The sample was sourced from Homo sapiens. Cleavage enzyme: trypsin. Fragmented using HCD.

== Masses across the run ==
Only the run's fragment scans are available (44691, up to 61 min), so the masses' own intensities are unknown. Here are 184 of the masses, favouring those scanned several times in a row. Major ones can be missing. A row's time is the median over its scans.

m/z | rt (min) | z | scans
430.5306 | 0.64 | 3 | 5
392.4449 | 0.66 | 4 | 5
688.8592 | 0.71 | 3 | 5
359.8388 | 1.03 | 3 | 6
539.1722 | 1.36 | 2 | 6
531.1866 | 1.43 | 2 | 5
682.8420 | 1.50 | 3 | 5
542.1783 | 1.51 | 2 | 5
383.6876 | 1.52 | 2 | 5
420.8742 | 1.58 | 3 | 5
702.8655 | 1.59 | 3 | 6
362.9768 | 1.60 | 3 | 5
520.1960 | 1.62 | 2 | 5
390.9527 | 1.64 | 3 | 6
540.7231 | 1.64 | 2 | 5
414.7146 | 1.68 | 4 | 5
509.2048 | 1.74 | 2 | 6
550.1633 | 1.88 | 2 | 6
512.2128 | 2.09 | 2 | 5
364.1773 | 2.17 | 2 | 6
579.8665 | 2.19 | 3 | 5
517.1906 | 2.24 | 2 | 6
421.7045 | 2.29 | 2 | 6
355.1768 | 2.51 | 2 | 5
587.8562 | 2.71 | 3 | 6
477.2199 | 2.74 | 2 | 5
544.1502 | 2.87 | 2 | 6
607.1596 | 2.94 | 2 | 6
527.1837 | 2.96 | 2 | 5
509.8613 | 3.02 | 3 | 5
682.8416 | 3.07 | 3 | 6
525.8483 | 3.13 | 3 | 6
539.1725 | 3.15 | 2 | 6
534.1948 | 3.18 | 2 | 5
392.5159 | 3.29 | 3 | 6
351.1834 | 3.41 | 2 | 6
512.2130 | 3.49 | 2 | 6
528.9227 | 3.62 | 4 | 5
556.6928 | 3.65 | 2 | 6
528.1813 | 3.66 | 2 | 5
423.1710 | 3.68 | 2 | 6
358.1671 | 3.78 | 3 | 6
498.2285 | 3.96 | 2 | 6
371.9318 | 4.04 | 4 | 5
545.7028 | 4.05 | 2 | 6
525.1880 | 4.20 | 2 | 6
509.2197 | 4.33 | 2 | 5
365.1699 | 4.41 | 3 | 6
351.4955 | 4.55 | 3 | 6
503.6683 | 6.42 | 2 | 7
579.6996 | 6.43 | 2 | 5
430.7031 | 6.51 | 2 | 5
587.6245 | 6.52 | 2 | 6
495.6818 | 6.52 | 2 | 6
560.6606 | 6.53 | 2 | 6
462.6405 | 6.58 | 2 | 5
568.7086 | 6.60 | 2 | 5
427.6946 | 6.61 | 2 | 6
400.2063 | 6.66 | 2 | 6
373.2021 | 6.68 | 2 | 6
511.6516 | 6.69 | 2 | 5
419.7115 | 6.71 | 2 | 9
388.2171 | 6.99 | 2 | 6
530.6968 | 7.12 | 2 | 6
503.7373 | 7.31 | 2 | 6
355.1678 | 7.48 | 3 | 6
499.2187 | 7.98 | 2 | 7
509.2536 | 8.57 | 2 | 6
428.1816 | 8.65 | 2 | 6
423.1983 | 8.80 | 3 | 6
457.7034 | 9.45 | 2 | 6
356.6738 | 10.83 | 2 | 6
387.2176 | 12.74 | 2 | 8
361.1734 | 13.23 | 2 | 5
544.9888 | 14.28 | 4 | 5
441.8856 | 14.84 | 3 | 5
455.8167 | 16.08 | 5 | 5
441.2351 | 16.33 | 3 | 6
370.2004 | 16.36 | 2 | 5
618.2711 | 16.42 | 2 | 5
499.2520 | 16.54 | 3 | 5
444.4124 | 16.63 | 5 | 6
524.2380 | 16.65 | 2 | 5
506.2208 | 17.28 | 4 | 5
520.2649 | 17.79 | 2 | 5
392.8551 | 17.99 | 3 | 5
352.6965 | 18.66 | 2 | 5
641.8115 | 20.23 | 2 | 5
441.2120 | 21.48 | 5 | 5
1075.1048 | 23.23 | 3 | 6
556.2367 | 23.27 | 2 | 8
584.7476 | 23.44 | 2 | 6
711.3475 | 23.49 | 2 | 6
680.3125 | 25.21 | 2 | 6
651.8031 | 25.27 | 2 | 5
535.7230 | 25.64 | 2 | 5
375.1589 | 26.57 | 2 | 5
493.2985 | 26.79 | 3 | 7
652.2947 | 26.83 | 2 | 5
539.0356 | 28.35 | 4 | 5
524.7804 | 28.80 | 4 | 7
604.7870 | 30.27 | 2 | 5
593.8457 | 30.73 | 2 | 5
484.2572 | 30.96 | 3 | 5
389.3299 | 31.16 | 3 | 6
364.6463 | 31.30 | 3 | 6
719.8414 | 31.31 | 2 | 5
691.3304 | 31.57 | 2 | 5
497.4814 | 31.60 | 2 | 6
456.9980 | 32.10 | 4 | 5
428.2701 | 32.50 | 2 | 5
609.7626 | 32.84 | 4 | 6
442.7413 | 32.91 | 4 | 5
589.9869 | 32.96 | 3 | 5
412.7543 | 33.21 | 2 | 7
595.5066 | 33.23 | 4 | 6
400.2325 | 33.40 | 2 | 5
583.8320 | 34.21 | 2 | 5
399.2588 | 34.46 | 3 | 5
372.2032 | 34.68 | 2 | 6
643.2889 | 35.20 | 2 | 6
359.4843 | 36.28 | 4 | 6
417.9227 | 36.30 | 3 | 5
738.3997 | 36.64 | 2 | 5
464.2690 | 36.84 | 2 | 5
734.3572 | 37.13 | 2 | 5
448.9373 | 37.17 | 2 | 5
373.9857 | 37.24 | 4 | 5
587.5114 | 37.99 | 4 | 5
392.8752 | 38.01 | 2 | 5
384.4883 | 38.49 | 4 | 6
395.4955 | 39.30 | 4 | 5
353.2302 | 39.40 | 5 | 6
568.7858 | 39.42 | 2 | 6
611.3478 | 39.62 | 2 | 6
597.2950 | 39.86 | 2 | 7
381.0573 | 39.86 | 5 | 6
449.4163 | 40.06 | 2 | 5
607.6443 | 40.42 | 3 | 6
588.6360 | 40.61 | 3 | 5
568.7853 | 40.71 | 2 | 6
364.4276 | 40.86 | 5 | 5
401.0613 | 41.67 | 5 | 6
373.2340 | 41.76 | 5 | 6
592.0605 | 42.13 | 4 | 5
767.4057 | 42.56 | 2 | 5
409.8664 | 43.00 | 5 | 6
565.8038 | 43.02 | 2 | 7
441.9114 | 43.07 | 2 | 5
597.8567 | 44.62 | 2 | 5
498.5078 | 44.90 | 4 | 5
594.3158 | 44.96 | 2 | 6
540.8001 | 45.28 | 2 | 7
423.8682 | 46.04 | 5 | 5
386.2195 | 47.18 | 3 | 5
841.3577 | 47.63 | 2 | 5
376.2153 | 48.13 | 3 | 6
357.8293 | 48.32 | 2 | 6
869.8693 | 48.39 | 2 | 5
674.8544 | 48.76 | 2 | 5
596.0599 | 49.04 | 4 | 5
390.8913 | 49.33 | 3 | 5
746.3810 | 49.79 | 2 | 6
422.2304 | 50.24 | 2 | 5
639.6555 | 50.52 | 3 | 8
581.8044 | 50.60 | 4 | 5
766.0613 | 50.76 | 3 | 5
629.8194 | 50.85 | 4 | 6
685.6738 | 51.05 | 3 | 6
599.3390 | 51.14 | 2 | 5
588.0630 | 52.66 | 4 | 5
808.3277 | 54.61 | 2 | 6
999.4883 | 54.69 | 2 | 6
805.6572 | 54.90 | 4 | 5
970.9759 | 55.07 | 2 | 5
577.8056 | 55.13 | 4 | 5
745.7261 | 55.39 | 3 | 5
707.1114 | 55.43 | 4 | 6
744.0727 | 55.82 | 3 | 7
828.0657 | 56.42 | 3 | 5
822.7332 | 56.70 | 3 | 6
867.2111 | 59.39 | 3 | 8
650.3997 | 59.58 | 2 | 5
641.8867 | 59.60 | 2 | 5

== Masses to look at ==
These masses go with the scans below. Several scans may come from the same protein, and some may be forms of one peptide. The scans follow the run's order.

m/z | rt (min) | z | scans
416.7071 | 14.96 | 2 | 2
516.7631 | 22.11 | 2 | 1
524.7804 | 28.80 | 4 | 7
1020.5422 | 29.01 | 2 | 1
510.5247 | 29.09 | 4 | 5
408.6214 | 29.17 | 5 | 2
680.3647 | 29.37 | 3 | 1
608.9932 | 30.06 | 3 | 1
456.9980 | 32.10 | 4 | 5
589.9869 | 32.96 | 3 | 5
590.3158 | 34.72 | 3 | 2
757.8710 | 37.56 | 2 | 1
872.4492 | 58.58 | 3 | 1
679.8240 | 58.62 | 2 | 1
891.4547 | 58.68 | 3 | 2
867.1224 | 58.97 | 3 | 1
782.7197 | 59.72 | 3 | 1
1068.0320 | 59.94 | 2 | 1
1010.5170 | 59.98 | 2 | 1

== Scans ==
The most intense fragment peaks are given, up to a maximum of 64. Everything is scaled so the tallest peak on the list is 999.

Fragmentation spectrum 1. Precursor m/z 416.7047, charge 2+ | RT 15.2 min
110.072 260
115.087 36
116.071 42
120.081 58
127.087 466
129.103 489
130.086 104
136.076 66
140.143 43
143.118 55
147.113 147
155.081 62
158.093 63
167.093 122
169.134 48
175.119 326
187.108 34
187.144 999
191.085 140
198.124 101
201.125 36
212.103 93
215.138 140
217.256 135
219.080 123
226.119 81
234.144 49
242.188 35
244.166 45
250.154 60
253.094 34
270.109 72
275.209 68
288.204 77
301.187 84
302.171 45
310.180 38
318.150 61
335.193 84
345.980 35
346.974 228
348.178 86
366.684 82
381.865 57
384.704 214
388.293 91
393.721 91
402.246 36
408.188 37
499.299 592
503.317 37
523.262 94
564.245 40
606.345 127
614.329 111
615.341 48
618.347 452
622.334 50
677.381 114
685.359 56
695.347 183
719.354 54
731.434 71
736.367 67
Ranked matches: {"M(ox)ADPNIR": 0.99}
Annotation: {"y4": 499.299, "y1": 175.119, "precursor-CH4SO(2+)": 384.704, "a2": 191.085, "b2": 219.080, "y5": 614.329, "y2": 288.204, "b3-CH4SO": 270.109, "y1-NH3": 158.093, "b2-CH4SO": 155.081, "y4(2+)": 250.154, "y6": 685.359, "precursor-NH3(2+)": 408.188, "y3": 402.246}

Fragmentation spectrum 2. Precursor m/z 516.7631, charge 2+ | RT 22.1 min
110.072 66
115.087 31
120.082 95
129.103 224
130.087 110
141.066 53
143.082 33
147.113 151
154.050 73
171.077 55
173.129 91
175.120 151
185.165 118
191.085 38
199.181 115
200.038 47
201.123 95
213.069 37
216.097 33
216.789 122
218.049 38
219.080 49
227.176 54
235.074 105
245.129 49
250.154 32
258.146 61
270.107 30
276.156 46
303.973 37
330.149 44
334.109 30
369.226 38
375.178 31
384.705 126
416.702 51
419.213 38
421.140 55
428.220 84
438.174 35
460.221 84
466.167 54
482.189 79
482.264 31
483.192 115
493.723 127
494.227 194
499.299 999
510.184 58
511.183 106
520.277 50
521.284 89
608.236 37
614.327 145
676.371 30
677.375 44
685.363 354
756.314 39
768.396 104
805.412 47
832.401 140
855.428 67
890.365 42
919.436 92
Compared with scan 1, this peptide measures about 200.12 Da heavier. Shared peaks include scan 1's y1, y4, y4(2+), y5 and y6.
Ranked matches: {"LSM(ox)ADPNIR": 0.99}
Annotation: {"y4": 499.299, "y6": 685.363, "y1": 175.120, "y5": 614.327, "y7": 832.401, "y7-CH4SO(2+)": 384.705, "b2": 201.123, "y8": 919.436, "a2": 173.129, "y8(2+)": 460.221, "y8-CH4SO(2+)": 428.220, "SM(ox)AD internal": 421.140, "y7(2+)": 416.702, "b3-H2O": 330.149, "y4(2+)": 250.154, "M(ox)AD internal": 334.109}

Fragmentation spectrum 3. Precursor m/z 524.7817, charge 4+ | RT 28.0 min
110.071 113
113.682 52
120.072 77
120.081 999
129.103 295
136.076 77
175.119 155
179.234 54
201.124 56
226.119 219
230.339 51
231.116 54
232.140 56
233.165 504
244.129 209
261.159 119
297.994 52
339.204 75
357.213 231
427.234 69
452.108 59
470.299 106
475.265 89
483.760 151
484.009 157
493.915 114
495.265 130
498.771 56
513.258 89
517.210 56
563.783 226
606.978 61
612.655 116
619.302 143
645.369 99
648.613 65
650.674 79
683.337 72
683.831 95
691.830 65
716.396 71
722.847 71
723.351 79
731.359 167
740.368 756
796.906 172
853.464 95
Ranked matches: {"FLDKLPQQTGDHAGIK(cam)DR": 0.45, "FLDKLPQQTGDHAGIKD(cam)R": 0.30}
Too few site-determining ions to place the modification firmly.
Annotation (top candidate): {"imm. F": 120.081, "y13(2+)": 740.368, "a2": 233.165, "LDK internal": 357.213, "y10(2+)": 563.783, "PQ internal": 226.119, "b4-NH3(2+)": 244.129, "y14(2+)": 796.906, "y13-H2O(2+)": 731.359, "y1": 175.119, "y11-NH3(2+)": 619.302, "b2": 261.159, "y16(3+)": 612.655, "y13(3+)": 493.915, "imm. H": 110.071, "LDKL internal": 470.299, "y5": 645.369, "y7": 853.464, "y3": 475.265, "y9(2+)": 513.258, "LPQ internal": 339.204, "y12-NH3(2+)": 683.337, "y6": 716.396, "y7(2+)": 427.234, "y12(2+)": 691.830}

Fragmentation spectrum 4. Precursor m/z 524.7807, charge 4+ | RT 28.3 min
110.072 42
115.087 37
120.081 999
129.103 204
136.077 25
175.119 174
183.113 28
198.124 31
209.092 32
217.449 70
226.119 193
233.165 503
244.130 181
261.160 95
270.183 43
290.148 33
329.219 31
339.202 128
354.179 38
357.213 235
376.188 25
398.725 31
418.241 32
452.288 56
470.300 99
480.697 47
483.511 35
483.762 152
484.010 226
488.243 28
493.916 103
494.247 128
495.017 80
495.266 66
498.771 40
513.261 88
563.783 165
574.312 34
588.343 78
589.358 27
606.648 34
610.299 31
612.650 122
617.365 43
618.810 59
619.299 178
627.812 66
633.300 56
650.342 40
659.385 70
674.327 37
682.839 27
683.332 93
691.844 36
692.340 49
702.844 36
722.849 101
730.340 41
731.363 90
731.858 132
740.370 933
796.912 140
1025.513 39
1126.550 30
Ranked matches: {"FLDKLPQQTGD(cam)HAGIKDR": 0.60, "FLDKLPQQTGDH(cam)AGIKDR": 0.10}
Too few site-determining ions to place the modification firmly.
Annotation (top candidate): {"imm. F": 120.081, "y13(2+)": 740.370, "a2": 233.165, "LDK internal": 357.213, "PQ internal": 226.119, "b4-NH3(2+)": 244.130, "y11-NH3(2+)": 619.299, "y1": 175.119, "y10(2+)": 563.783, "y14(2+)": 796.912, "y13-NH3(2+)": 731.858, "y13(3+) 13C": 494.247, "LPQ internal": 339.202, "y16(3+)": 612.650, "y13(3+)": 493.916, "LDKL internal": 470.300, "b2": 261.160, "y12-NH3(2+)": 683.332, "y13-H2O(2+)": 731.363, "y9(2+)": 513.261, "y5": 588.343, "y6": 659.385, "y11(2+)": 627.812, "y11-H2O(2+)": 618.810, "y12(2+) 13C": 692.340, "b5": 617.365, "imm. H": 110.072, "y17(3+)": 650.342, "y9": 1025.513, "PQQ internal": 354.179, "y12(2+)": 691.844, "y15(3+)": 574.312, "y2": 290.148, "y3": 418.241, "y7(2+)": 398.725, "PQ-CO internal": 198.124, "y12-H2O(2+)": 682.839, "b3": 376.188}

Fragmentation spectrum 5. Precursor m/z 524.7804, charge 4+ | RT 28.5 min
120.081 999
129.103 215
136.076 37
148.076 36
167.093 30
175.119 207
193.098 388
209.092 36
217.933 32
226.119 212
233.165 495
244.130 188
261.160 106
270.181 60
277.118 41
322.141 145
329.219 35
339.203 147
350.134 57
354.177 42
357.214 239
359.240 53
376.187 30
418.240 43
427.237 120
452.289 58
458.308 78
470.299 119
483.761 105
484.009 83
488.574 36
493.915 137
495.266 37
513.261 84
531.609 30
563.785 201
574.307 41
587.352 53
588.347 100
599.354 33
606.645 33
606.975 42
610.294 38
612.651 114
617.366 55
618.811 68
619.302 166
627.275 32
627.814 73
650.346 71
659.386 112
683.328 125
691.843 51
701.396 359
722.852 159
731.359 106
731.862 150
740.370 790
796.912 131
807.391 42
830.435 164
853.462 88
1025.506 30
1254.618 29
Ranked matches: {"FLDKLPQQTGDH(cam)AGIKDR": 0.90}
Annotation: {"imm. F": 120.081, "y13(2+)": 740.370, "a2": 233.165, "LDK internal": 357.214, "PQ internal": 226.119, "y1": 175.119, "y10(2+)": 563.785, "b4-NH3(2+)": 244.130, "y11-NH3(2+)": 619.302, "y13-NH3(2+)": 731.862, "LPQ internal": 339.203, "y13(3+)": 493.915, "y14(2+)": 796.912, "y12-NH3(2+)": 683.328, "y7(2+)": 427.237, "LDKL internal": 470.299, "y16(3+)": 612.651, "y6": 659.386, "b2": 261.160, "y13-H2O(2+)": 731.359, "y5": 588.347, "y7": 853.462, "y9(2+)": 513.261, "y11(2+)": 627.814, "y17(3+)": 650.346, "y11-H2O(2+)": 618.811, "b5": 617.366, "y12(2+)": 691.843, "y3": 418.240, "PQQ internal": 354.177, "y15(3+)": 574.307, "b5-H2O": 599.354, "PQQTGD internal": 627.275, "y14(3+)": 531.609, "b3": 376.187, "y9": 1025.506, "y11": 1254.618}

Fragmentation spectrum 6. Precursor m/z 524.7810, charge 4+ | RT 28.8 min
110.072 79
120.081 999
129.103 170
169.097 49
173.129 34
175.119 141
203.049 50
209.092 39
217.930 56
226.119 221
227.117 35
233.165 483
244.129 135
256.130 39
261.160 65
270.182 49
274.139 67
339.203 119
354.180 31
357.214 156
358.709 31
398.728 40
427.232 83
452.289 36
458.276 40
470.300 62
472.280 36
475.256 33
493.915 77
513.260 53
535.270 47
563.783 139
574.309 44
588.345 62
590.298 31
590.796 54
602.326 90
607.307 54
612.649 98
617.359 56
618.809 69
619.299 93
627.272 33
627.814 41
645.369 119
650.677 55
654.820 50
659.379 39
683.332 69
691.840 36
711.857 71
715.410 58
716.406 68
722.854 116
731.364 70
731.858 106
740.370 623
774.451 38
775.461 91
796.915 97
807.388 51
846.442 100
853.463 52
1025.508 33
Ranked matches: {"FLDKLPQQTGDHAGIK(cam)DR": 0.45, "FLDKLPQQTGDHAGIKD(cam)R": 0.30}
Too few site-determining ions to place the modification firmly.
Annotation (top candidate): {"imm. F": 120.081, "y13(2+)": 740.370, "a2": 233.165, "PQ internal": 226.119, "LDK internal": 357.214, "y1": 175.119, "y10(2+)": 563.783, "b4-NH3(2+)": 244.129, "y5": 645.369, "LPQ internal": 339.203, "y13-NH3(2+)": 731.858, "y16(3+)": 612.649, "y14(2+)": 796.915, "y11-NH3(2+)": 619.299, "y7(2+)": 427.232, "imm. H": 110.072, "y13(3+)": 493.915, "y13-H2O(2+)": 731.364, "y12-NH3(2+)": 683.332, "y11-H2O(2+)": 618.809, "y6": 716.406, "b2": 261.160, "LDKL internal": 470.300, "y4": 588.345, "b5": 617.359, "y9(2+)": 513.260, "y7": 853.463, "y15(3+)": 574.309, "y11(2+)": 627.814, "y12(2+)": 691.840, "PQQTGD internal": 627.272, "y9": 1025.508, "PQQ internal": 354.180, "y6(2+)": 358.709}

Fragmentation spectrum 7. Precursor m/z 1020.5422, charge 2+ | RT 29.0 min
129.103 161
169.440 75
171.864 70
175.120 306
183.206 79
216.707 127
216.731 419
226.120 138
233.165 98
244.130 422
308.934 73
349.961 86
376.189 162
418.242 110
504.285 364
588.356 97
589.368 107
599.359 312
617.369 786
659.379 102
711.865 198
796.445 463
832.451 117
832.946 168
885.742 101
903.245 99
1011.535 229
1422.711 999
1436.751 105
Ranked matches: {"FLDKLPQQTGDHAGIKDR as its M+1 isotope": 0.90}
Annotation: {"y13": 1422.711, "b5": 617.369, "y7": 796.445, "DK internal": 244.130, "b4": 504.285, "b5-H2O": 599.359, "y1": 175.120, "precursor-NH3(2+)": 1011.535, "y13(2+)": 711.865, "y15(2+) 13C": 832.946, "b3": 376.189, "PQ internal": 226.120, "y15(2+)": 832.451, "y3": 418.242, "y6": 659.379, "a2": 233.165, "y5": 588.356}

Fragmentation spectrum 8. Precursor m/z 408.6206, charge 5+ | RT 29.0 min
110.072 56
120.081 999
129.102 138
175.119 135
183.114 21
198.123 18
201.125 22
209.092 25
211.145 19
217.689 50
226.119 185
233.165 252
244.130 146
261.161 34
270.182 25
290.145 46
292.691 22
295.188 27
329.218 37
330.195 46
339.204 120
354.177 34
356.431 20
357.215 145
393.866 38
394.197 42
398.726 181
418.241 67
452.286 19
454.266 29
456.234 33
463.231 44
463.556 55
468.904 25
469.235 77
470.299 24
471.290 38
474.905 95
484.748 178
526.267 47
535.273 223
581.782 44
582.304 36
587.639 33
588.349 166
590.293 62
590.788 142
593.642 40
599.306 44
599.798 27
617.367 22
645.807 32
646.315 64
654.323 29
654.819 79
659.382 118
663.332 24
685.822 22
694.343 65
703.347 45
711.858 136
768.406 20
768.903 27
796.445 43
Compared with scan 5, this peptide measures about 57.03 Da lighter. Recurring here: scan 5's b2, b5, y1, y3, y5 and y6. Shifted by that mass, divided by the ion's charge: that scan's y7 to 796.445, y7(2+) to 398.726, y9(2+) to 484.748, y10(2+) to 535.273, y11(2+) to 599.306.
Ranked matches: {"FLDKLPQQTGDHAGIKDR": 0.99}
Annotation: {"imm. F": 120.081, "a2": 233.165, "y10(2+)": 535.273, "PQ internal": 226.119, "y7(2+)": 398.726, "y9(2+)": 484.748, "y5": 588.349, "b4-NH3(2+)": 244.130, "LDK internal": 357.215, "y11-NH3(2+)": 590.788, "y13(2+)": 711.858, "y1": 175.119, "LPQ internal": 339.204, "y6": 659.382, "y13(3+)": 474.905, "y12-NH3(2+)": 654.819, "y3": 418.241, "y11-H2O(2+)": 590.293, "imm. H": 110.072, "y10-H2O(2+)": 526.267, "y2": 290.145, "y6(2+)": 330.195, "y13-NH3(2+)": 703.347, "y11(2+)": 599.306, "y7": 796.445, "y16(3+)": 593.642, "PQQ internal": 354.177, "b2": 261.161, "y8(2+)": 456.234, "y12-H2O(2+)": 654.323, "DKLP internal": 454.266, "y14(2+) 13C": 768.903, "y12(2+)": 663.332, "LDKL internal": 470.299, "b5": 617.367, "y14(2+)": 768.406, "LP internal": 211.145, "PQ-CO internal": 198.123}

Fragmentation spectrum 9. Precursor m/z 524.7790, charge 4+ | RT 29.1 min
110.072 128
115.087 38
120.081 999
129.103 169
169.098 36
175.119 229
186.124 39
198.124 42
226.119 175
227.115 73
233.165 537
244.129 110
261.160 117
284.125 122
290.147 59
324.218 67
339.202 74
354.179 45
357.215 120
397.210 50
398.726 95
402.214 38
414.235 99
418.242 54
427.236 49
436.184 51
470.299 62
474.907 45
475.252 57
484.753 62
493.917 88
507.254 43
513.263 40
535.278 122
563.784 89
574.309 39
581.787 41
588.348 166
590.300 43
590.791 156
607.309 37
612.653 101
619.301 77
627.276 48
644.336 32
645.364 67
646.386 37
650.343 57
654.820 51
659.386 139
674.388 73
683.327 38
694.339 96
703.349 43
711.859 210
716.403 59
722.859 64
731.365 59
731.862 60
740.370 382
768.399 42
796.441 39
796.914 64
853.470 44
Ranked matches: {"FLDKLPQQTGDH(cam)AGIKDR": 0.40, "FLDK(cam)LPQQTGDHAGIKDR": 0.10, "FLDKLPQQTGD(cam)HAGIKDR": 0.10, "FLD(cam)KLPQQTGDHAGIKDR": 0.10}
Too few site-determining ions to place the modification firmly.
Annotation (top candidate): {"imm. F": 120.081, "a2": 233.165, "y13(2+)": 740.370, "y1": 175.119, "PQ internal": 226.119, "y5": 588.348, "y6": 659.386, "imm. H": 110.072, "LDK internal": 357.215, "b2": 261.160, "b4-NH3(2+)": 244.129, "y16(3+)": 612.653, "GIKD internal": 414.235, "y10(2+)": 563.784, "y13(3+)": 493.917, "y11-NH3(2+)": 619.301, "LPQ internal": 339.202, "y14(2+)": 796.914, "LDKL internal": 470.299, "y8(2+)": 484.753, "y13-NH3(2+)": 731.862, "y2": 290.147, "y13-H2O(2+)": 731.365, "y17(3+)": 650.343, "y3": 418.242, "y7(2+)": 427.236, "PQQTGD internal": 627.276, "PQQ internal": 354.179, "y7": 853.470, "PQ-CO internal": 198.124, "y9(2+)": 513.263, "y15(3+)": 574.309, "y12-NH3(2+)": 683.327}

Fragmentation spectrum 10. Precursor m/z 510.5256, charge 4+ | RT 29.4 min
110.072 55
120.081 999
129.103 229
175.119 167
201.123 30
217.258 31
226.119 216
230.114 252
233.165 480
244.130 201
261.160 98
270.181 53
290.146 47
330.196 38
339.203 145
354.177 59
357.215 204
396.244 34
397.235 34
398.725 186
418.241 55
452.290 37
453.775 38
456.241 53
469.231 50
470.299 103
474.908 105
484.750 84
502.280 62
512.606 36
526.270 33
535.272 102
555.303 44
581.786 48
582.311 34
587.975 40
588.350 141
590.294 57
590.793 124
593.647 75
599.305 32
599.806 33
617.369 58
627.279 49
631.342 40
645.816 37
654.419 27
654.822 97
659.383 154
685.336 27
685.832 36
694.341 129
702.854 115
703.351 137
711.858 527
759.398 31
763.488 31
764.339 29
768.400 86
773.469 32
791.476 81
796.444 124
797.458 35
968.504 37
The same neutral mass as scan 8, at another charge and at about the same time. The peaks in common include scan 8's y8(2+), y9(2+), y10(2+), y11(2+), y13(2+), y13(3+), y14(2+) and y16(3+).
Ranked matches: {"FLDKLPQQTGDHAGIKDR": 0.99}
Annotation: {"imm. F": 120.081, "y13(2+)": 711.858, "a2": 233.165, "QT internal": 230.114, "PQ internal": 226.119, "LDK internal": 357.215, "b4-NH3(2+)": 244.130, "y7(2+)": 398.725, "y1": 175.119, "y6": 659.383, "LPQ internal": 339.203, "y5": 588.350, "y13-NH3(2+)": 703.351, "y11-NH3(2+)": 590.793, "y7": 796.444, "y13-H2O(2+)": 702.854, "y13(3+)": 474.908, "LDKL internal": 470.299, "y10(2+)": 535.272, "b2": 261.160, "y12-NH3(2+)": 654.822, "y14(2+)": 768.400, "y9(2+)": 484.750, "y16(3+)": 593.647, "PQQ internal": 354.177, "b5": 617.369, "y11-H2O(2+)": 590.294, "y3": 418.241, "imm. H": 110.072, "y8(2+)": 456.241, "PQQTGD internal": 627.279, "y2": 290.146, "y15(3+)": 555.303, "y17(3+)": 631.342, "y6(2+)": 330.196, "y9": 968.504, "y14(3+)": 512.606, "y10-H2O(2+)": 526.270, "y11(2+) 13C": 599.806, "y11(2+)": 599.305, "y14-H2O(2+)": 759.398}

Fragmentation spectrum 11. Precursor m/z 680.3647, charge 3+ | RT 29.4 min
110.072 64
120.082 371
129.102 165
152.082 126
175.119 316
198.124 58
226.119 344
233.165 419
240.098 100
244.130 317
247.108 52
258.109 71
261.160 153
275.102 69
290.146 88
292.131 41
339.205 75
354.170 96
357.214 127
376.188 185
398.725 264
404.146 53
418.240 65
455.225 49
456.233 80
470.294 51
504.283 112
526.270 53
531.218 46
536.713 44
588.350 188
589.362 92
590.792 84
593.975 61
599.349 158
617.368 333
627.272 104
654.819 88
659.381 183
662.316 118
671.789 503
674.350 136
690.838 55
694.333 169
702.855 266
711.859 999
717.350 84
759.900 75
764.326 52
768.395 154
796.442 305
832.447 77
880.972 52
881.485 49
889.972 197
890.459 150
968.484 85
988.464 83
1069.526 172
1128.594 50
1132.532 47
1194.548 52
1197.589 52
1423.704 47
The same neutral mass as scan 10, in a different charge state and at about the same time. The peaks in common include that scan's y5, y6, y7, y7(2+), y8(2+), y9, y13(2+) and y14(2+).
Ranked matches: {"FLDKLPQQTGDHAGIKDR": 0.99}
Annotation: {"y13(2+)": 711.859, "a2": 233.165, "imm. F": 120.082, "PQ internal": 226.119, "b5": 617.368, "b4-NH3(2+)": 244.130, "y1": 175.119, "y7": 796.442, "y13-H2O(2+)": 702.855, "y7(2+)": 398.725, "y16(2+)": 889.972, "y5": 588.350, "b3": 376.188, "y6": 659.381, "y10": 1069.526, "b5-H2O": 599.349, "y14(2+)": 768.395, "b2": 261.160, "precursor-H2O(3+)": 674.350, "LDK internal": 357.214, "b4": 504.283, "PQQTGD internal": 627.272, "y2": 290.146, "y12-NH3(2+)": 654.819, "y9": 968.484, "y11-NH3(2+)": 590.792, "b13-H2O(2+)": 717.350, "y8(2+)": 456.233, "y15(2+)": 832.447, "y14-NH3(2+)": 759.900, "LPQ internal": 339.205, "y3": 418.240, "imm. H": 110.072, "PQ-CO internal": 198.124, "b12(2+)": 690.838, "y10-H2O(2+)": 526.270, "y16-H2O(2+)": 880.972, "y11": 1197.589, "LDKL internal": 470.294, "b10": 1128.594, "PQQT internal": 455.225}

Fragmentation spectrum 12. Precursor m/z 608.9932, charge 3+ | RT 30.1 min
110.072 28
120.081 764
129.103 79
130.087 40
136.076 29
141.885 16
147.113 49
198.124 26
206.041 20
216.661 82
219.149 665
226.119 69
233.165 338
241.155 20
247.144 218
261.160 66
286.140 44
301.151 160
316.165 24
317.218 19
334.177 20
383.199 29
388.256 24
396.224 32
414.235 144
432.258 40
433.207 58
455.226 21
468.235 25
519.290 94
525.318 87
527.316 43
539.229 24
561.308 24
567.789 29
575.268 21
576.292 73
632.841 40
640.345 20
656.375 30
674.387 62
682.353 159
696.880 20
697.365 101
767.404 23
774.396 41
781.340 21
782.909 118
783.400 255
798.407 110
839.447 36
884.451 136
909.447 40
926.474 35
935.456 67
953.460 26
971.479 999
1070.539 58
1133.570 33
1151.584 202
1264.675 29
Relative to scan 5, this peptide measures about 271.13 Da lighter. Recurring here: that scan's b2. Shifted by that mass: scan 5's y5 to 317.218 (y3 here), y6 to 388.256 (y4 here).
Ranked matches: {"FLD(cam)KLPQQTGDHAGIK": 0.85}
Annotation: {"imm. F": 120.081, "a2": 233.165, "b14(2+)": 783.400, "y11": 1151.584, "D(cam)K internal": 301.151, "LD(cam)K internal": 414.235, "y14(2+)": 782.909, "y8": 798.407, "y7": 697.365, "y5": 525.318, "y1-H2O": 129.103, "y11(2+)": 576.292, "PQ internal": 226.119, "b2": 261.160, "b5": 674.387, "b3": 433.207, "y1": 147.113, "LD(cam) internal": 286.140, "LD(cam)KL internal": 527.316, "b14-H2O(2+)": 774.396, "y12(2+)": 632.841, "y9-NH3": 909.447, "y1-NH3": 130.087, "y15(2+)": 839.447, "y9": 926.474, "y11-H2O": 1133.570, "b5-H2O": 656.375, "y12": 1264.675, "y11-NH3(2+)": 567.789, "imm. H": 110.072, "PQ-CO internal": 198.124, "b4": 561.308, "y4": 388.256, "y9-NH3(2+)": 455.226, "y6": 640.345, "y13(2+)": 696.880, "y3": 317.218}

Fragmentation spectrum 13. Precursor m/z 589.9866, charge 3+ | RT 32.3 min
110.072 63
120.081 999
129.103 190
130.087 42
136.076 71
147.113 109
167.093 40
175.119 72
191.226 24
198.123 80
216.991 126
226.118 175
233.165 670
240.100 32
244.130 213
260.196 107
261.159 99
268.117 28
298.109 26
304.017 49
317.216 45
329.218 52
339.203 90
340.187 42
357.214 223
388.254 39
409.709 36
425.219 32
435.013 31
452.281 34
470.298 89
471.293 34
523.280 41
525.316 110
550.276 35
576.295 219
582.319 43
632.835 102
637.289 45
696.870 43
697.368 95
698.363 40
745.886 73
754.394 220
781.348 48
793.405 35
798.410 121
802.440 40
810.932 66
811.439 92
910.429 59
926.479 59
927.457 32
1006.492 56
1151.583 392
Against scan 12, the neutral mass is about 57.02 Da lighter. Recurring here: that scan's y5, y7, y8, y9, y11, y11(2+), y12(2+) and y13(2+). Moved by the same mass, divided by the ion's charge: scan 12's y14(2+) to 754.394, y15(2+) to 810.932.
Ranked matches: {"FLDKLPQQTGDHAGIK": 0.99}
Annotation: {"imm. F": 120.081, "a2": 233.165, "y11": 1151.583, "LDK internal": 357.214, "y14(2+)": 754.394, "y11(2+)": 576.295, "b4-NH3(2+)": 244.130, "y1-H2O": 129.103, "PQ internal": 226.118, "y8": 798.410, "y5": 525.316, "y1": 147.113, "y2": 260.196, "y12(2+)": 632.835, "b2": 261.159, "y7": 697.368, "y15(2+) 13C": 811.439, "LPQ internal": 339.203, "LDKL internal": 470.298, "PQ-CO internal": 198.123, "b14-H2O(2+)": 745.886, "y15(2+)": 810.932, "imm. H": 110.072, "y9": 926.479, "y3": 317.216, "y13(2+)": 696.870, "y1-NH3": 130.087, "y15-NH3(2+)": 802.440, "y4": 388.254}

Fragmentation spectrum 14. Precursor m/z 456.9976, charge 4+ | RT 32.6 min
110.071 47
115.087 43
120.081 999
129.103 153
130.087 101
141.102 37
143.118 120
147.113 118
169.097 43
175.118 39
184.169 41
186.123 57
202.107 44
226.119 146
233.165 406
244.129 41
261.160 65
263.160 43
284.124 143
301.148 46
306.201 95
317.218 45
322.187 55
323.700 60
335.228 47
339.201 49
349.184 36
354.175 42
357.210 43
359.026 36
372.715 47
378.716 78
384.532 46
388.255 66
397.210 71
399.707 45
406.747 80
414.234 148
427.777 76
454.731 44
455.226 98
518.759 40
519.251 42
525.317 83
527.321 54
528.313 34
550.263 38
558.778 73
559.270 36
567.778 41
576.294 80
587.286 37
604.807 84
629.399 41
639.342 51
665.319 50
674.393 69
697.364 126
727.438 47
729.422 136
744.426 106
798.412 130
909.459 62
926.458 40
Ranked matches: {"FLDK(cam)LPQQTGDHAGIK": 0.40, "FLD(cam)KLPQQTGDHAGIK": 0.30, "(cam)-FLDKLPQQTGDHAGIK": 0.05}
Too few site-determining ions to place the modification firmly.
Annotation (top candidate): {"imm. F": 120.081, "a2": 233.165, "y1-H2O": 129.103, "LDK(cam) internal": 414.234, "PQ internal": 226.119, "y8": 798.412, "y7": 697.364, "y1": 147.113, "y1-NH3": 130.087, "y9-NH3(2+)": 455.226, "y5": 525.317, "y11(2+)": 576.294, "b5": 674.393, "y4": 388.255, "b2": 261.160, "LDK(cam)L internal": 527.321, "LPQ internal": 339.201, "imm. H": 110.071, "y11(3+)": 384.532, "DK(cam) internal": 301.148, "y8(2+)": 399.707, "y3": 317.218, "y9-H2O(2+)": 454.731, "y5(2+)": 263.160, "y10-NH3(2+)": 519.251, "PQQ internal": 354.175, "y11-NH3(2+)": 567.778, "y9": 926.458, "y10-H2O(2+)": 518.759, "y7(2+)": 349.184}

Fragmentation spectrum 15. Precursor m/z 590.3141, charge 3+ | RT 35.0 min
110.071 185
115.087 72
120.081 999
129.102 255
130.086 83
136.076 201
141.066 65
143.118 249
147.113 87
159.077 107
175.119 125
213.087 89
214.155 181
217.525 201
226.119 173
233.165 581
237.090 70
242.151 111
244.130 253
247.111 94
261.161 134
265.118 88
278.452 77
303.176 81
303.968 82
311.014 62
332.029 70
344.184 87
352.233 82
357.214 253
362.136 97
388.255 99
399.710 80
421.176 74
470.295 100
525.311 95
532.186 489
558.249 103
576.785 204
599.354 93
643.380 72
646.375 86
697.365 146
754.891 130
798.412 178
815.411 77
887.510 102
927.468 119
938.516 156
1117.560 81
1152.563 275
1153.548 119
Compared with scan 13, this peptide measures about 0.98 Da heavier. Shared peaks include that scan's b2, y1, y4, y5, y7 and y8. Shifted by that mass, divided by the ion's charge: that scan's y11 to 1152.563, y11(2+) to 576.785, y14(2+) to 754.891.
Ranked matches: {"FLDKLPQQ(deam)TGDHAGIK": 0.80, "FLDKLPQ(deam)QTGDHAGIK": 0.15}
Too few site-determining ions to place the modification firmly.
Annotation (top candidate): {"imm. F": 120.081, "a2": 233.165, "y11": 1152.563, "y1-H2O": 129.102, "b4-NH3(2+)": 244.130, "LDK internal": 357.214, "y11(2+)": 576.785, "imm. H": 110.071, "y8": 798.412, "PQ internal": 226.119, "y7": 697.365, "b2": 261.161, "y14(2+)": 754.891, "AGI internal": 242.151, "TG internal": 159.077, "LDKL internal": 470.295, "y4": 388.255, "y5": 525.311, "b5-H2O": 599.354, "y1": 147.113, "y1-NH3": 130.086, "y8(2+)": 399.710, "TG-H2O internal": 141.066}

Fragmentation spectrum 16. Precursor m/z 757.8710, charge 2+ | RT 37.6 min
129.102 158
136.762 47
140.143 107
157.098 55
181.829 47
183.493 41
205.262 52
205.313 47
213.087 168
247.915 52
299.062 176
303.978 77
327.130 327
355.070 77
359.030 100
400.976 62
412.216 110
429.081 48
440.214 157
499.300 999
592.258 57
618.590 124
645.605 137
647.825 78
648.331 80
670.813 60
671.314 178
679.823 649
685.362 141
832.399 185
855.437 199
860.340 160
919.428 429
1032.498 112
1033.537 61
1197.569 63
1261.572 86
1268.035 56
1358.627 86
Against scan 2, this peptide measures about 482.22 Da heavier. Shared peaks include scan 2's y4, y6, y7 and y8.
Ranked matches: {"GVPDNLSM(ox)ADPNIR": 0.99}
Annotation: {"y4": 499.300, "y12(2+)": 679.823, "y8": 919.428, "PDN internal": 327.130, "y7": 832.399, "y12-NH3(2+)": 671.314, "PD internal": 213.087, "a2": 129.102, "PDNL internal": 440.214, "y6": 685.362, "y9": 1032.498, "y12": 1358.627, "y11": 1261.572, "y12-CH4SO(2+) 13C": 648.331, "y12-CH4SO(2+)": 647.825, "y12-H2O(2+)": 670.813, "b2": 157.098}

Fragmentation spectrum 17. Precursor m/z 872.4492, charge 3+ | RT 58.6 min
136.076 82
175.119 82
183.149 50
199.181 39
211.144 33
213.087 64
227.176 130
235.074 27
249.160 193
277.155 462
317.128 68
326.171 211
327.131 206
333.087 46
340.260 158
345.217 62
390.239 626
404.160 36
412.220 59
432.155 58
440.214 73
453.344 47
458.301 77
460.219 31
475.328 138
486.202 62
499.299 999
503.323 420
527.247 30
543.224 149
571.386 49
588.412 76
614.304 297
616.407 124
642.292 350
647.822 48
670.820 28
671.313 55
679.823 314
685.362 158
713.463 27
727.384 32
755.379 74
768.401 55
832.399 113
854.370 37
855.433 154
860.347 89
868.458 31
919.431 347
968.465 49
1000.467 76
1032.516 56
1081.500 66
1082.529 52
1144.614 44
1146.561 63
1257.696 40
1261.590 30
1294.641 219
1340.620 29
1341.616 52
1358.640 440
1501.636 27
Against scan 16, the neutral mass is about 1100.60 Da heavier. The peaks in common include scan 16's y4, y6, y7, y8, y9, y11, y12 and y12(2+). Shifted by that mass: that scan's b2 to 1257.696 (b11 here).
Ranked matches: {"LYILLPLDC(cam)GVPDNLSM(ox)ADPNIR": 0.99}
Annotation: {"y4": 499.299, "b3": 390.239, "b2": 277.155, "y12": 1358.640, "b4": 503.323, "PLDC(cam)GV internal": 642.292, "y8": 919.431, "y12(2+)": 679.823, "y12-CH4SO": 1294.641, "PLD internal": 326.171, "PDN internal": 327.131, "a2": 249.160, "ILL internal": 340.260, "y6": 685.362, "y8-CH4SO": 855.433, "PLDC(cam)G internal": 543.224, "a4": 475.328, "IL internal": 227.176, "b5": 616.407, "y7": 832.399, "imm. Y": 136.076, "y1": 175.119, "a5": 588.412, "y18(2+)": 1000.467, "PDNL internal": 440.214, "C(cam)GV internal": 317.128, "PD internal": 213.087, "y10": 1146.561, "PLDC(cam) internal": 486.202, "DC(cam)GV internal": 432.155, "y9": 1032.516, "y7-CH4SO": 768.401, "y12-NH3(2+)": 671.313, "y12-NH3": 1341.616, "LP-CO internal": 183.149, "y18-CH4SO(2+)": 968.465, "y12-CH4SO(2+)": 647.822, "DC(cam)G internal": 333.087, "b11": 1257.696, "IL-CO internal": 199.181, "LP internal": 211.144, "y8(2+)": 460.219, "PDNLS internal": 527.247, "y11": 1261.590, "y12-H2O": 1340.620, "y12-H2O(2+)": 670.820, "SM(ox) internal": 235.074, "b6": 713.463}

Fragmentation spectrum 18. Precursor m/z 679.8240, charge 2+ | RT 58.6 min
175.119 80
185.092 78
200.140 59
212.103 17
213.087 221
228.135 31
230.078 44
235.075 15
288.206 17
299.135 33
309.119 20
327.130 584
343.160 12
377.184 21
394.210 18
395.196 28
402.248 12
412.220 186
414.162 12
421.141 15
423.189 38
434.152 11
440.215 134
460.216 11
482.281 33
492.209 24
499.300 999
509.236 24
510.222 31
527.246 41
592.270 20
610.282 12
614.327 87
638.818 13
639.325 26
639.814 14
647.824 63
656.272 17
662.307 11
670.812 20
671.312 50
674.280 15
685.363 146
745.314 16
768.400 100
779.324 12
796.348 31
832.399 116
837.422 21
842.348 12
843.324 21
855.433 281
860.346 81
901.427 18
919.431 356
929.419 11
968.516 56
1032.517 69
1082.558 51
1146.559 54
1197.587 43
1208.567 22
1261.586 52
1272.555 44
Compared with scan 16, this peptide measures about 156.09 Da lighter. Recurring here: scan 16's y4, y6, y7, y8, y9 and y11.
Ranked matches: {"PDNLSM(ox)ADPNIR": 0.99}
Annotation: {"y4": 499.300, "b3": 327.130, "y8": 919.431, "y8-CH4SO": 855.433, "b2": 213.087, "a4": 412.220, "y6": 685.363, "b4": 440.215, "y7": 832.399, "y7-CH4SO": 768.400, "y5": 614.327, "b8": 860.346, "y1": 175.119, "a2": 185.092, "y9": 1032.517, "precursor-CH4SO(2+)": 647.824, "NL-CO internal": 200.140, "y9-CH4SO": 968.516, "y10": 1146.559, "y11": 1261.586, "y10-CH4SO": 1082.558, "precursor-NH3(2+)": 671.312, "DN internal": 230.078, "y11-CH4SO": 1197.587, "b5": 527.246, "b4-NH3": 423.189, "a3": 299.135, "NL internal": 228.135, "b8-CH4SO": 796.348, "b5-NH3": 510.222, "b5-H2O": 509.236, "b8-NH3": 843.324, "precursor-H2O(2+)": 670.812, "b3-H2O": 309.119, "y8-H2O": 901.427, "PN internal": 212.103, "y2": 288.206, "b6-H2O": 656.272, "b7": 745.314, "b6": 674.280, "SM(ox) internal": 235.075, "SM(ox)AD internal": 421.141, "DNL internal": 343.160, "b6-CH4SO": 610.282, "y3": 402.248, "y8(2+)": 460.216}

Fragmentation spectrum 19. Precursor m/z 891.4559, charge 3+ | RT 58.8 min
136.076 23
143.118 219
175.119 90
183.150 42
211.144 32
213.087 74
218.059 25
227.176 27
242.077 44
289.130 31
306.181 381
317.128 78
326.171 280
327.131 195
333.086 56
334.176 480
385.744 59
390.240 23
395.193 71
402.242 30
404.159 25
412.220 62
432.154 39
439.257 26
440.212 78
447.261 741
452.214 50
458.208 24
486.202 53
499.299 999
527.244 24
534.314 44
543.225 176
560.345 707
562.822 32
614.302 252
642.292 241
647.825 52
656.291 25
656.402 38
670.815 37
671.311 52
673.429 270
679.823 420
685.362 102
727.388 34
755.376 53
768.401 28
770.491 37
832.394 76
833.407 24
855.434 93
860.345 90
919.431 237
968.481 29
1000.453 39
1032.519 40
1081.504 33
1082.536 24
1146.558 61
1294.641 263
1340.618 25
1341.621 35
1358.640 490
Against scan 17, this peptide measures about 57.02 Da heavier. Recurring here: that scan's y4, y6, y7, y8, y9, y10, y12 and y12(2+). Shifted by that mass: scan 17's b2 to 334.176, b3 to 447.261, b4 to 560.345, b5 to 673.429.
Ranked matches: {"(cam)-LYILLPLDC(cam)GVPDNLSM(ox)ADPNIR": 0.75}
Annotation: {"y4": 499.299, "b3": 447.261, "b4": 560.345, "y12": 1358.640, "b2": 334.176, "y12(2+)": 679.823, "a2": 306.181, "PLD internal": 326.171, "b5": 673.429, "y12-CH4SO": 1294.641, "PLDC(cam)GV internal": 642.292, "y8": 919.431, "a1": 143.118, "PDN internal": 327.131, "PLDC(cam)G internal": 543.225, "y6": 685.362, "y8-CH4SO": 855.434, "y1": 175.119, "PDNL internal": 440.212, "C(cam)GV internal": 317.128, "y7": 832.394, "PD internal": 213.087, "y10": 1146.558, "DC(cam)G internal": 333.086, "PLDC(cam) internal": 486.202, "y12-CH4SO(2+)": 647.825, "y12-NH3(2+)": 671.311, "LP-CO internal": 183.150, "y9": 1032.519, "DC(cam)GV internal": 432.154, "y12-H2O(2+)": 670.815, "y12-NH3": 1341.621, "LP internal": 211.144, "y3": 402.242, "y7-CH4SO": 768.401, "IL internal": 227.176, "LPLD internal": 439.257, "y12-H2O": 1340.618, "C(cam)G internal": 218.059, "PDNLS internal": 527.244, "YIL internal": 390.240, "imm. Y": 136.076}

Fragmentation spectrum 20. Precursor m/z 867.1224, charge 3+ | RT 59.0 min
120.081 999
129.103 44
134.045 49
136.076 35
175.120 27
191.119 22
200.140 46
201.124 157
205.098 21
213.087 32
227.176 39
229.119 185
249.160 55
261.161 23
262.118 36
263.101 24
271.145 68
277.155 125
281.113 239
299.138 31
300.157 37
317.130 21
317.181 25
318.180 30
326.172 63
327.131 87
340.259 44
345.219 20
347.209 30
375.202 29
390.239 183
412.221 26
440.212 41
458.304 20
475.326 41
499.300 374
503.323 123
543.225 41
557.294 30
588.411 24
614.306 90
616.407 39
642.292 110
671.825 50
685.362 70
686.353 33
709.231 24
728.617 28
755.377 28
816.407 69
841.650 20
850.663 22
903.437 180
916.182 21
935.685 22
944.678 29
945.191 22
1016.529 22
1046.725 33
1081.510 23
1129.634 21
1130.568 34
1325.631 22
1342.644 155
Against scan 17, the neutral mass is about 15.98 Da lighter. Recurring here: that scan's b2, b3, b4, b5, y1, y4 and y6. Moved by the same mass: that scan's y7 to 816.407, y8 to 903.437, y9 to 1016.529, y10 to 1130.568, y12 to 1342.644.
Ranked matches: {"LYILLPLDC(cam)GVPDNLSMADPNIR": 0.99}
Annotation: {"y4": 499.300, "b3": 390.239, "y8": 903.437, "y12": 1342.644, "b2": 277.155, "b4": 503.323, "PLDC(cam)GV internal": 642.292, "PDN internal": 327.131, "y6": 685.362, "y7": 816.407, "PLD internal": 326.172, "a2": 249.160, "y12(2+)": 671.825, "ILL internal": 340.259, "PLDC(cam)G internal": 543.225, "a4": 475.326, "PDNL internal": 440.212, "b5": 616.407, "imm. Y": 136.076, "y10": 1130.568, "y1": 175.120, "a5": 588.411, "y9": 1016.529, "C(cam)GV internal": 317.130}

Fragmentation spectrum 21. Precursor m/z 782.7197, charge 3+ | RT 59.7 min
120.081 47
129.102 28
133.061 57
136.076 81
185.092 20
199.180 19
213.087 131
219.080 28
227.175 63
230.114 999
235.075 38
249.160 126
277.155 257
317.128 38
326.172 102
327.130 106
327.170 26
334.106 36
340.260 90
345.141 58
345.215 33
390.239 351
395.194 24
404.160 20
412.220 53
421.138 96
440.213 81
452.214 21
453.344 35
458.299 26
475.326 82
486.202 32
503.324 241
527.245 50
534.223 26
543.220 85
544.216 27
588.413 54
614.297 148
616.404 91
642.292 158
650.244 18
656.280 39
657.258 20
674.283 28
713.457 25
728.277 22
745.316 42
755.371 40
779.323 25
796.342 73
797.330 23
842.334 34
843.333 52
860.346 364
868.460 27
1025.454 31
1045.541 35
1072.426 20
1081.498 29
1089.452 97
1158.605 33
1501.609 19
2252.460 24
Against scan 17, this peptide measures about 269.19 Da lighter. Recurring here: that scan's b2, b3, b4, b5 and b6. Shifted by that mass: that scan's y4 to 230.114 (y2 here), y8 to 650.244 (y6 here), y12 to 1089.452 (y10 here).
Ranked matches: {"LYILLPLDC(cam)GVPDNLSM(ox)ADPN": 0.99}
Annotation: {"y2": 230.114, "y8-NH3": 860.346, "b3": 390.239, "b2": 277.155, "b4": 503.324, "PLDC(cam)GV internal": 642.292, "y2-NH3": 213.087, "a2": 249.160, "y3-H2O": 327.130, "PLD internal": 326.172, "y10": 1089.452, "SM(ox)AD internal": 421.138, "b5": 616.404, "ILL internal": 340.260, "PLDC(cam)G internal": 543.220, "a4": 475.326, "PDNL internal": 440.213, "imm. Y": 136.076, "IL internal": 227.175, "y3": 345.141, "y1": 133.061, "a5": 588.413, "PDNLS internal": 527.245, "y7-H2O": 745.316, "SM(ox) internal": 235.075, "C(cam)GV internal": 317.128, "M(ox)AD internal": 334.106, "PLDC(cam) internal": 486.202, "y10-CH4SO": 1025.454, "PDNLSM(ox) internal": 674.283, "M(ox)A internal": 219.080, "b6": 713.457, "y10-NH3": 1072.426, "IL-CO internal": 199.180, "y6": 650.244}

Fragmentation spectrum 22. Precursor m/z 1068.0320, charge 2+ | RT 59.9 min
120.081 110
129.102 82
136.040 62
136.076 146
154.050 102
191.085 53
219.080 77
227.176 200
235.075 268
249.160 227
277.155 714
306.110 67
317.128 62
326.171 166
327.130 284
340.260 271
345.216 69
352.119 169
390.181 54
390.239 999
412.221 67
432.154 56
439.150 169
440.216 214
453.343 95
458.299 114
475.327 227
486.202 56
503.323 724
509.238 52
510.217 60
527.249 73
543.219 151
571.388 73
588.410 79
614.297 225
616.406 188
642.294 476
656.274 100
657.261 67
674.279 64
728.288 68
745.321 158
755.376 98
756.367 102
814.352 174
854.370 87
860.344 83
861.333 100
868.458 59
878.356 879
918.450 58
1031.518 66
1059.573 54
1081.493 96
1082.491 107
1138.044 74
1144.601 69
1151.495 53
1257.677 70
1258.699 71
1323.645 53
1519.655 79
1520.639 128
Relative to scan 21, the neutral mass is about 211.09 Da lighter. Shared peaks include scan 21's b2, b3, b4 and b5. Moved by the same mass: that scan's y6 to 439.150 (y4 here), y10 to 878.356 (y8 here).
Ranked matches: {"LYILLPLDC(cam)GVPDNLSM(ox)AD": 0.90}
Annotation: {"b3": 390.239, "y8": 878.356, "b4": 503.323, "b2": 277.155, "PLDC(cam)GV internal": 642.294, "PDN internal": 327.130, "ILL internal": 340.260, "SM(ox) internal": 235.075, "a4": 475.327, "a2": 249.160, "PDNL internal": 440.216, "IL internal": 227.176, "b5": 616.406, "y8-CH4SO": 814.352, "y3": 352.119, "y4": 439.150, "PLD internal": 326.171, "imm. Y": 136.076, "y8-NH3": 861.333, "y8-H2O": 860.344, "y14": 1519.655, "a5": 588.410, "M(ox)A internal": 219.080, "PDNLS internal": 527.249, "SM(ox)A internal": 306.110, "PDNLSM(ox) internal": 674.279, "C(cam)GV internal": 317.128, "DC(cam)GV internal": 432.154, "PLDC(cam) internal": 486.202, "M(ox)A-CO internal": 191.085}

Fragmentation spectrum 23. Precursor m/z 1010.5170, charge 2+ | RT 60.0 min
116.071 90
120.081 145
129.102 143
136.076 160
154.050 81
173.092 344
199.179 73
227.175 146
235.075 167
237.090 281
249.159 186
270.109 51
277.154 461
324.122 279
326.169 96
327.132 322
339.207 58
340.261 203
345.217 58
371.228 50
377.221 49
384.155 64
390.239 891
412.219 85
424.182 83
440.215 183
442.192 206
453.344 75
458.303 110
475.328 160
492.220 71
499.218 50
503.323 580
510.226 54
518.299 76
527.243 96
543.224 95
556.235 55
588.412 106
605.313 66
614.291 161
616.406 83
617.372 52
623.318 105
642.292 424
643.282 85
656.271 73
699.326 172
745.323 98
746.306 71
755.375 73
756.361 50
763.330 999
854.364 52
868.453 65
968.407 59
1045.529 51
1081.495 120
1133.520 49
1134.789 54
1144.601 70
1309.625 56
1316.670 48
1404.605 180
Against scan 22, the neutral mass is about 115.03 Da lighter. Recurring here: scan 22's b2, b3, b4 and b5. Shifted by that mass: scan 22's y3 to 237.090 (y2 here), y4 to 324.122 (y3 here), y8 to 763.330 (y7 here), y14 to 1404.605 (y13 here).
Ranked matches: {"LYILLPLDC(cam)GVPDNLSM(ox)A": 0.90}
Annotation: {"y7": 763.330, "b3": 390.239, "b4": 503.323, "b2": 277.154, "PLDC(cam)GV internal": 642.292, "y2-CH4SO": 173.092, "PDN internal": 327.132, "y2": 237.090, "y3": 324.122, "ILL internal": 340.261, "a2": 249.159, "PDNL internal": 440.215, "y13": 1404.605, "y7-CH4SO": 699.326, "SM(ox) internal": 235.075, "a4": 475.328, "imm. Y": 136.076, "IL internal": 227.175, "a5": 588.412, "y7-H2O": 745.323, "PDNLS internal": 527.243, "PLD internal": 326.169, "PLDC(cam)G internal": 543.224, "b5": 616.406, "IL-CO internal": 199.179, "y7-NH3": 746.306}

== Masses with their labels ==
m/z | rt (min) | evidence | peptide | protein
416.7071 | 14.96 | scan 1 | M(ox)ADPNIR | STING1
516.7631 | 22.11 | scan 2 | LSM(ox)ADPNIR | STING1
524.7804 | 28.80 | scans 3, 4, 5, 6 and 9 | FLDKLPQQTGDH(cam)AGIKDR | STING1
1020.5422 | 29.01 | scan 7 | FLDKLPQQTGDHAGIKDR as its M+1 isotope | STING1
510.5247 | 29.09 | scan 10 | FLDKLPQQTGDHAGIKDR | STING1
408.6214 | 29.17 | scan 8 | FLDKLPQQTGDHAGIKDR | STING1
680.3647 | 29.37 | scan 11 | FLDKLPQQTGDHAGIKDR | STING1
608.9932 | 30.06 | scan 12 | FLD(cam)KLPQQTGDHAGIK | STING1
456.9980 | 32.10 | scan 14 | FLDK(cam)LPQQTGDHAGIK (only a guess) | STING1, if the peptide is right
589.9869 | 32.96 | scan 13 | FLDKLPQQTGDHAGIK | STING1
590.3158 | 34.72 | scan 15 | FLDKLPQQ(deam)TGDHAGIK (site uncertain) | STING1
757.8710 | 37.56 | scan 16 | GVPDNLSM(ox)ADPNIR | STING1
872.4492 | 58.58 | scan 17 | LYILLPLDC(cam)GVPDNLSM(ox)ADPNIR | STING1
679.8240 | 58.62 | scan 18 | PDNLSM(ox)ADPNIR | STING1
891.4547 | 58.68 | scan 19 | (cam)-LYILLPLDC(cam)GVPDNLSM(ox)ADPNIR (uncertain) | STING1, if the peptide is right
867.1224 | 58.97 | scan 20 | LYILLPLDC(cam)GVPDNLSMADPNIR | STING1
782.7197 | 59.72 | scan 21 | LYILLPLDC(cam)GVPDNLSM(ox)ADPN | STING1
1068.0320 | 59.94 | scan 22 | LYILLPLDC(cam)GVPDNLSM(ox)AD | STING1
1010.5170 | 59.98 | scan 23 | LYILLPLDC(cam)GVPDNLSM(ox)A | STING1

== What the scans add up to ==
- Scans 1, 2, 5, 7, 8, 10, 11, 12, 13, 15, 16, 17, 18, 20, 21, 22 and 23: 10 peptides of Stimulator of interferon genes protein (STING1, Q86WV6). These scans cover residues 198-238 of its 379 residues. Scans 3, 4, 6, 9, 14 and 19 may belong here too.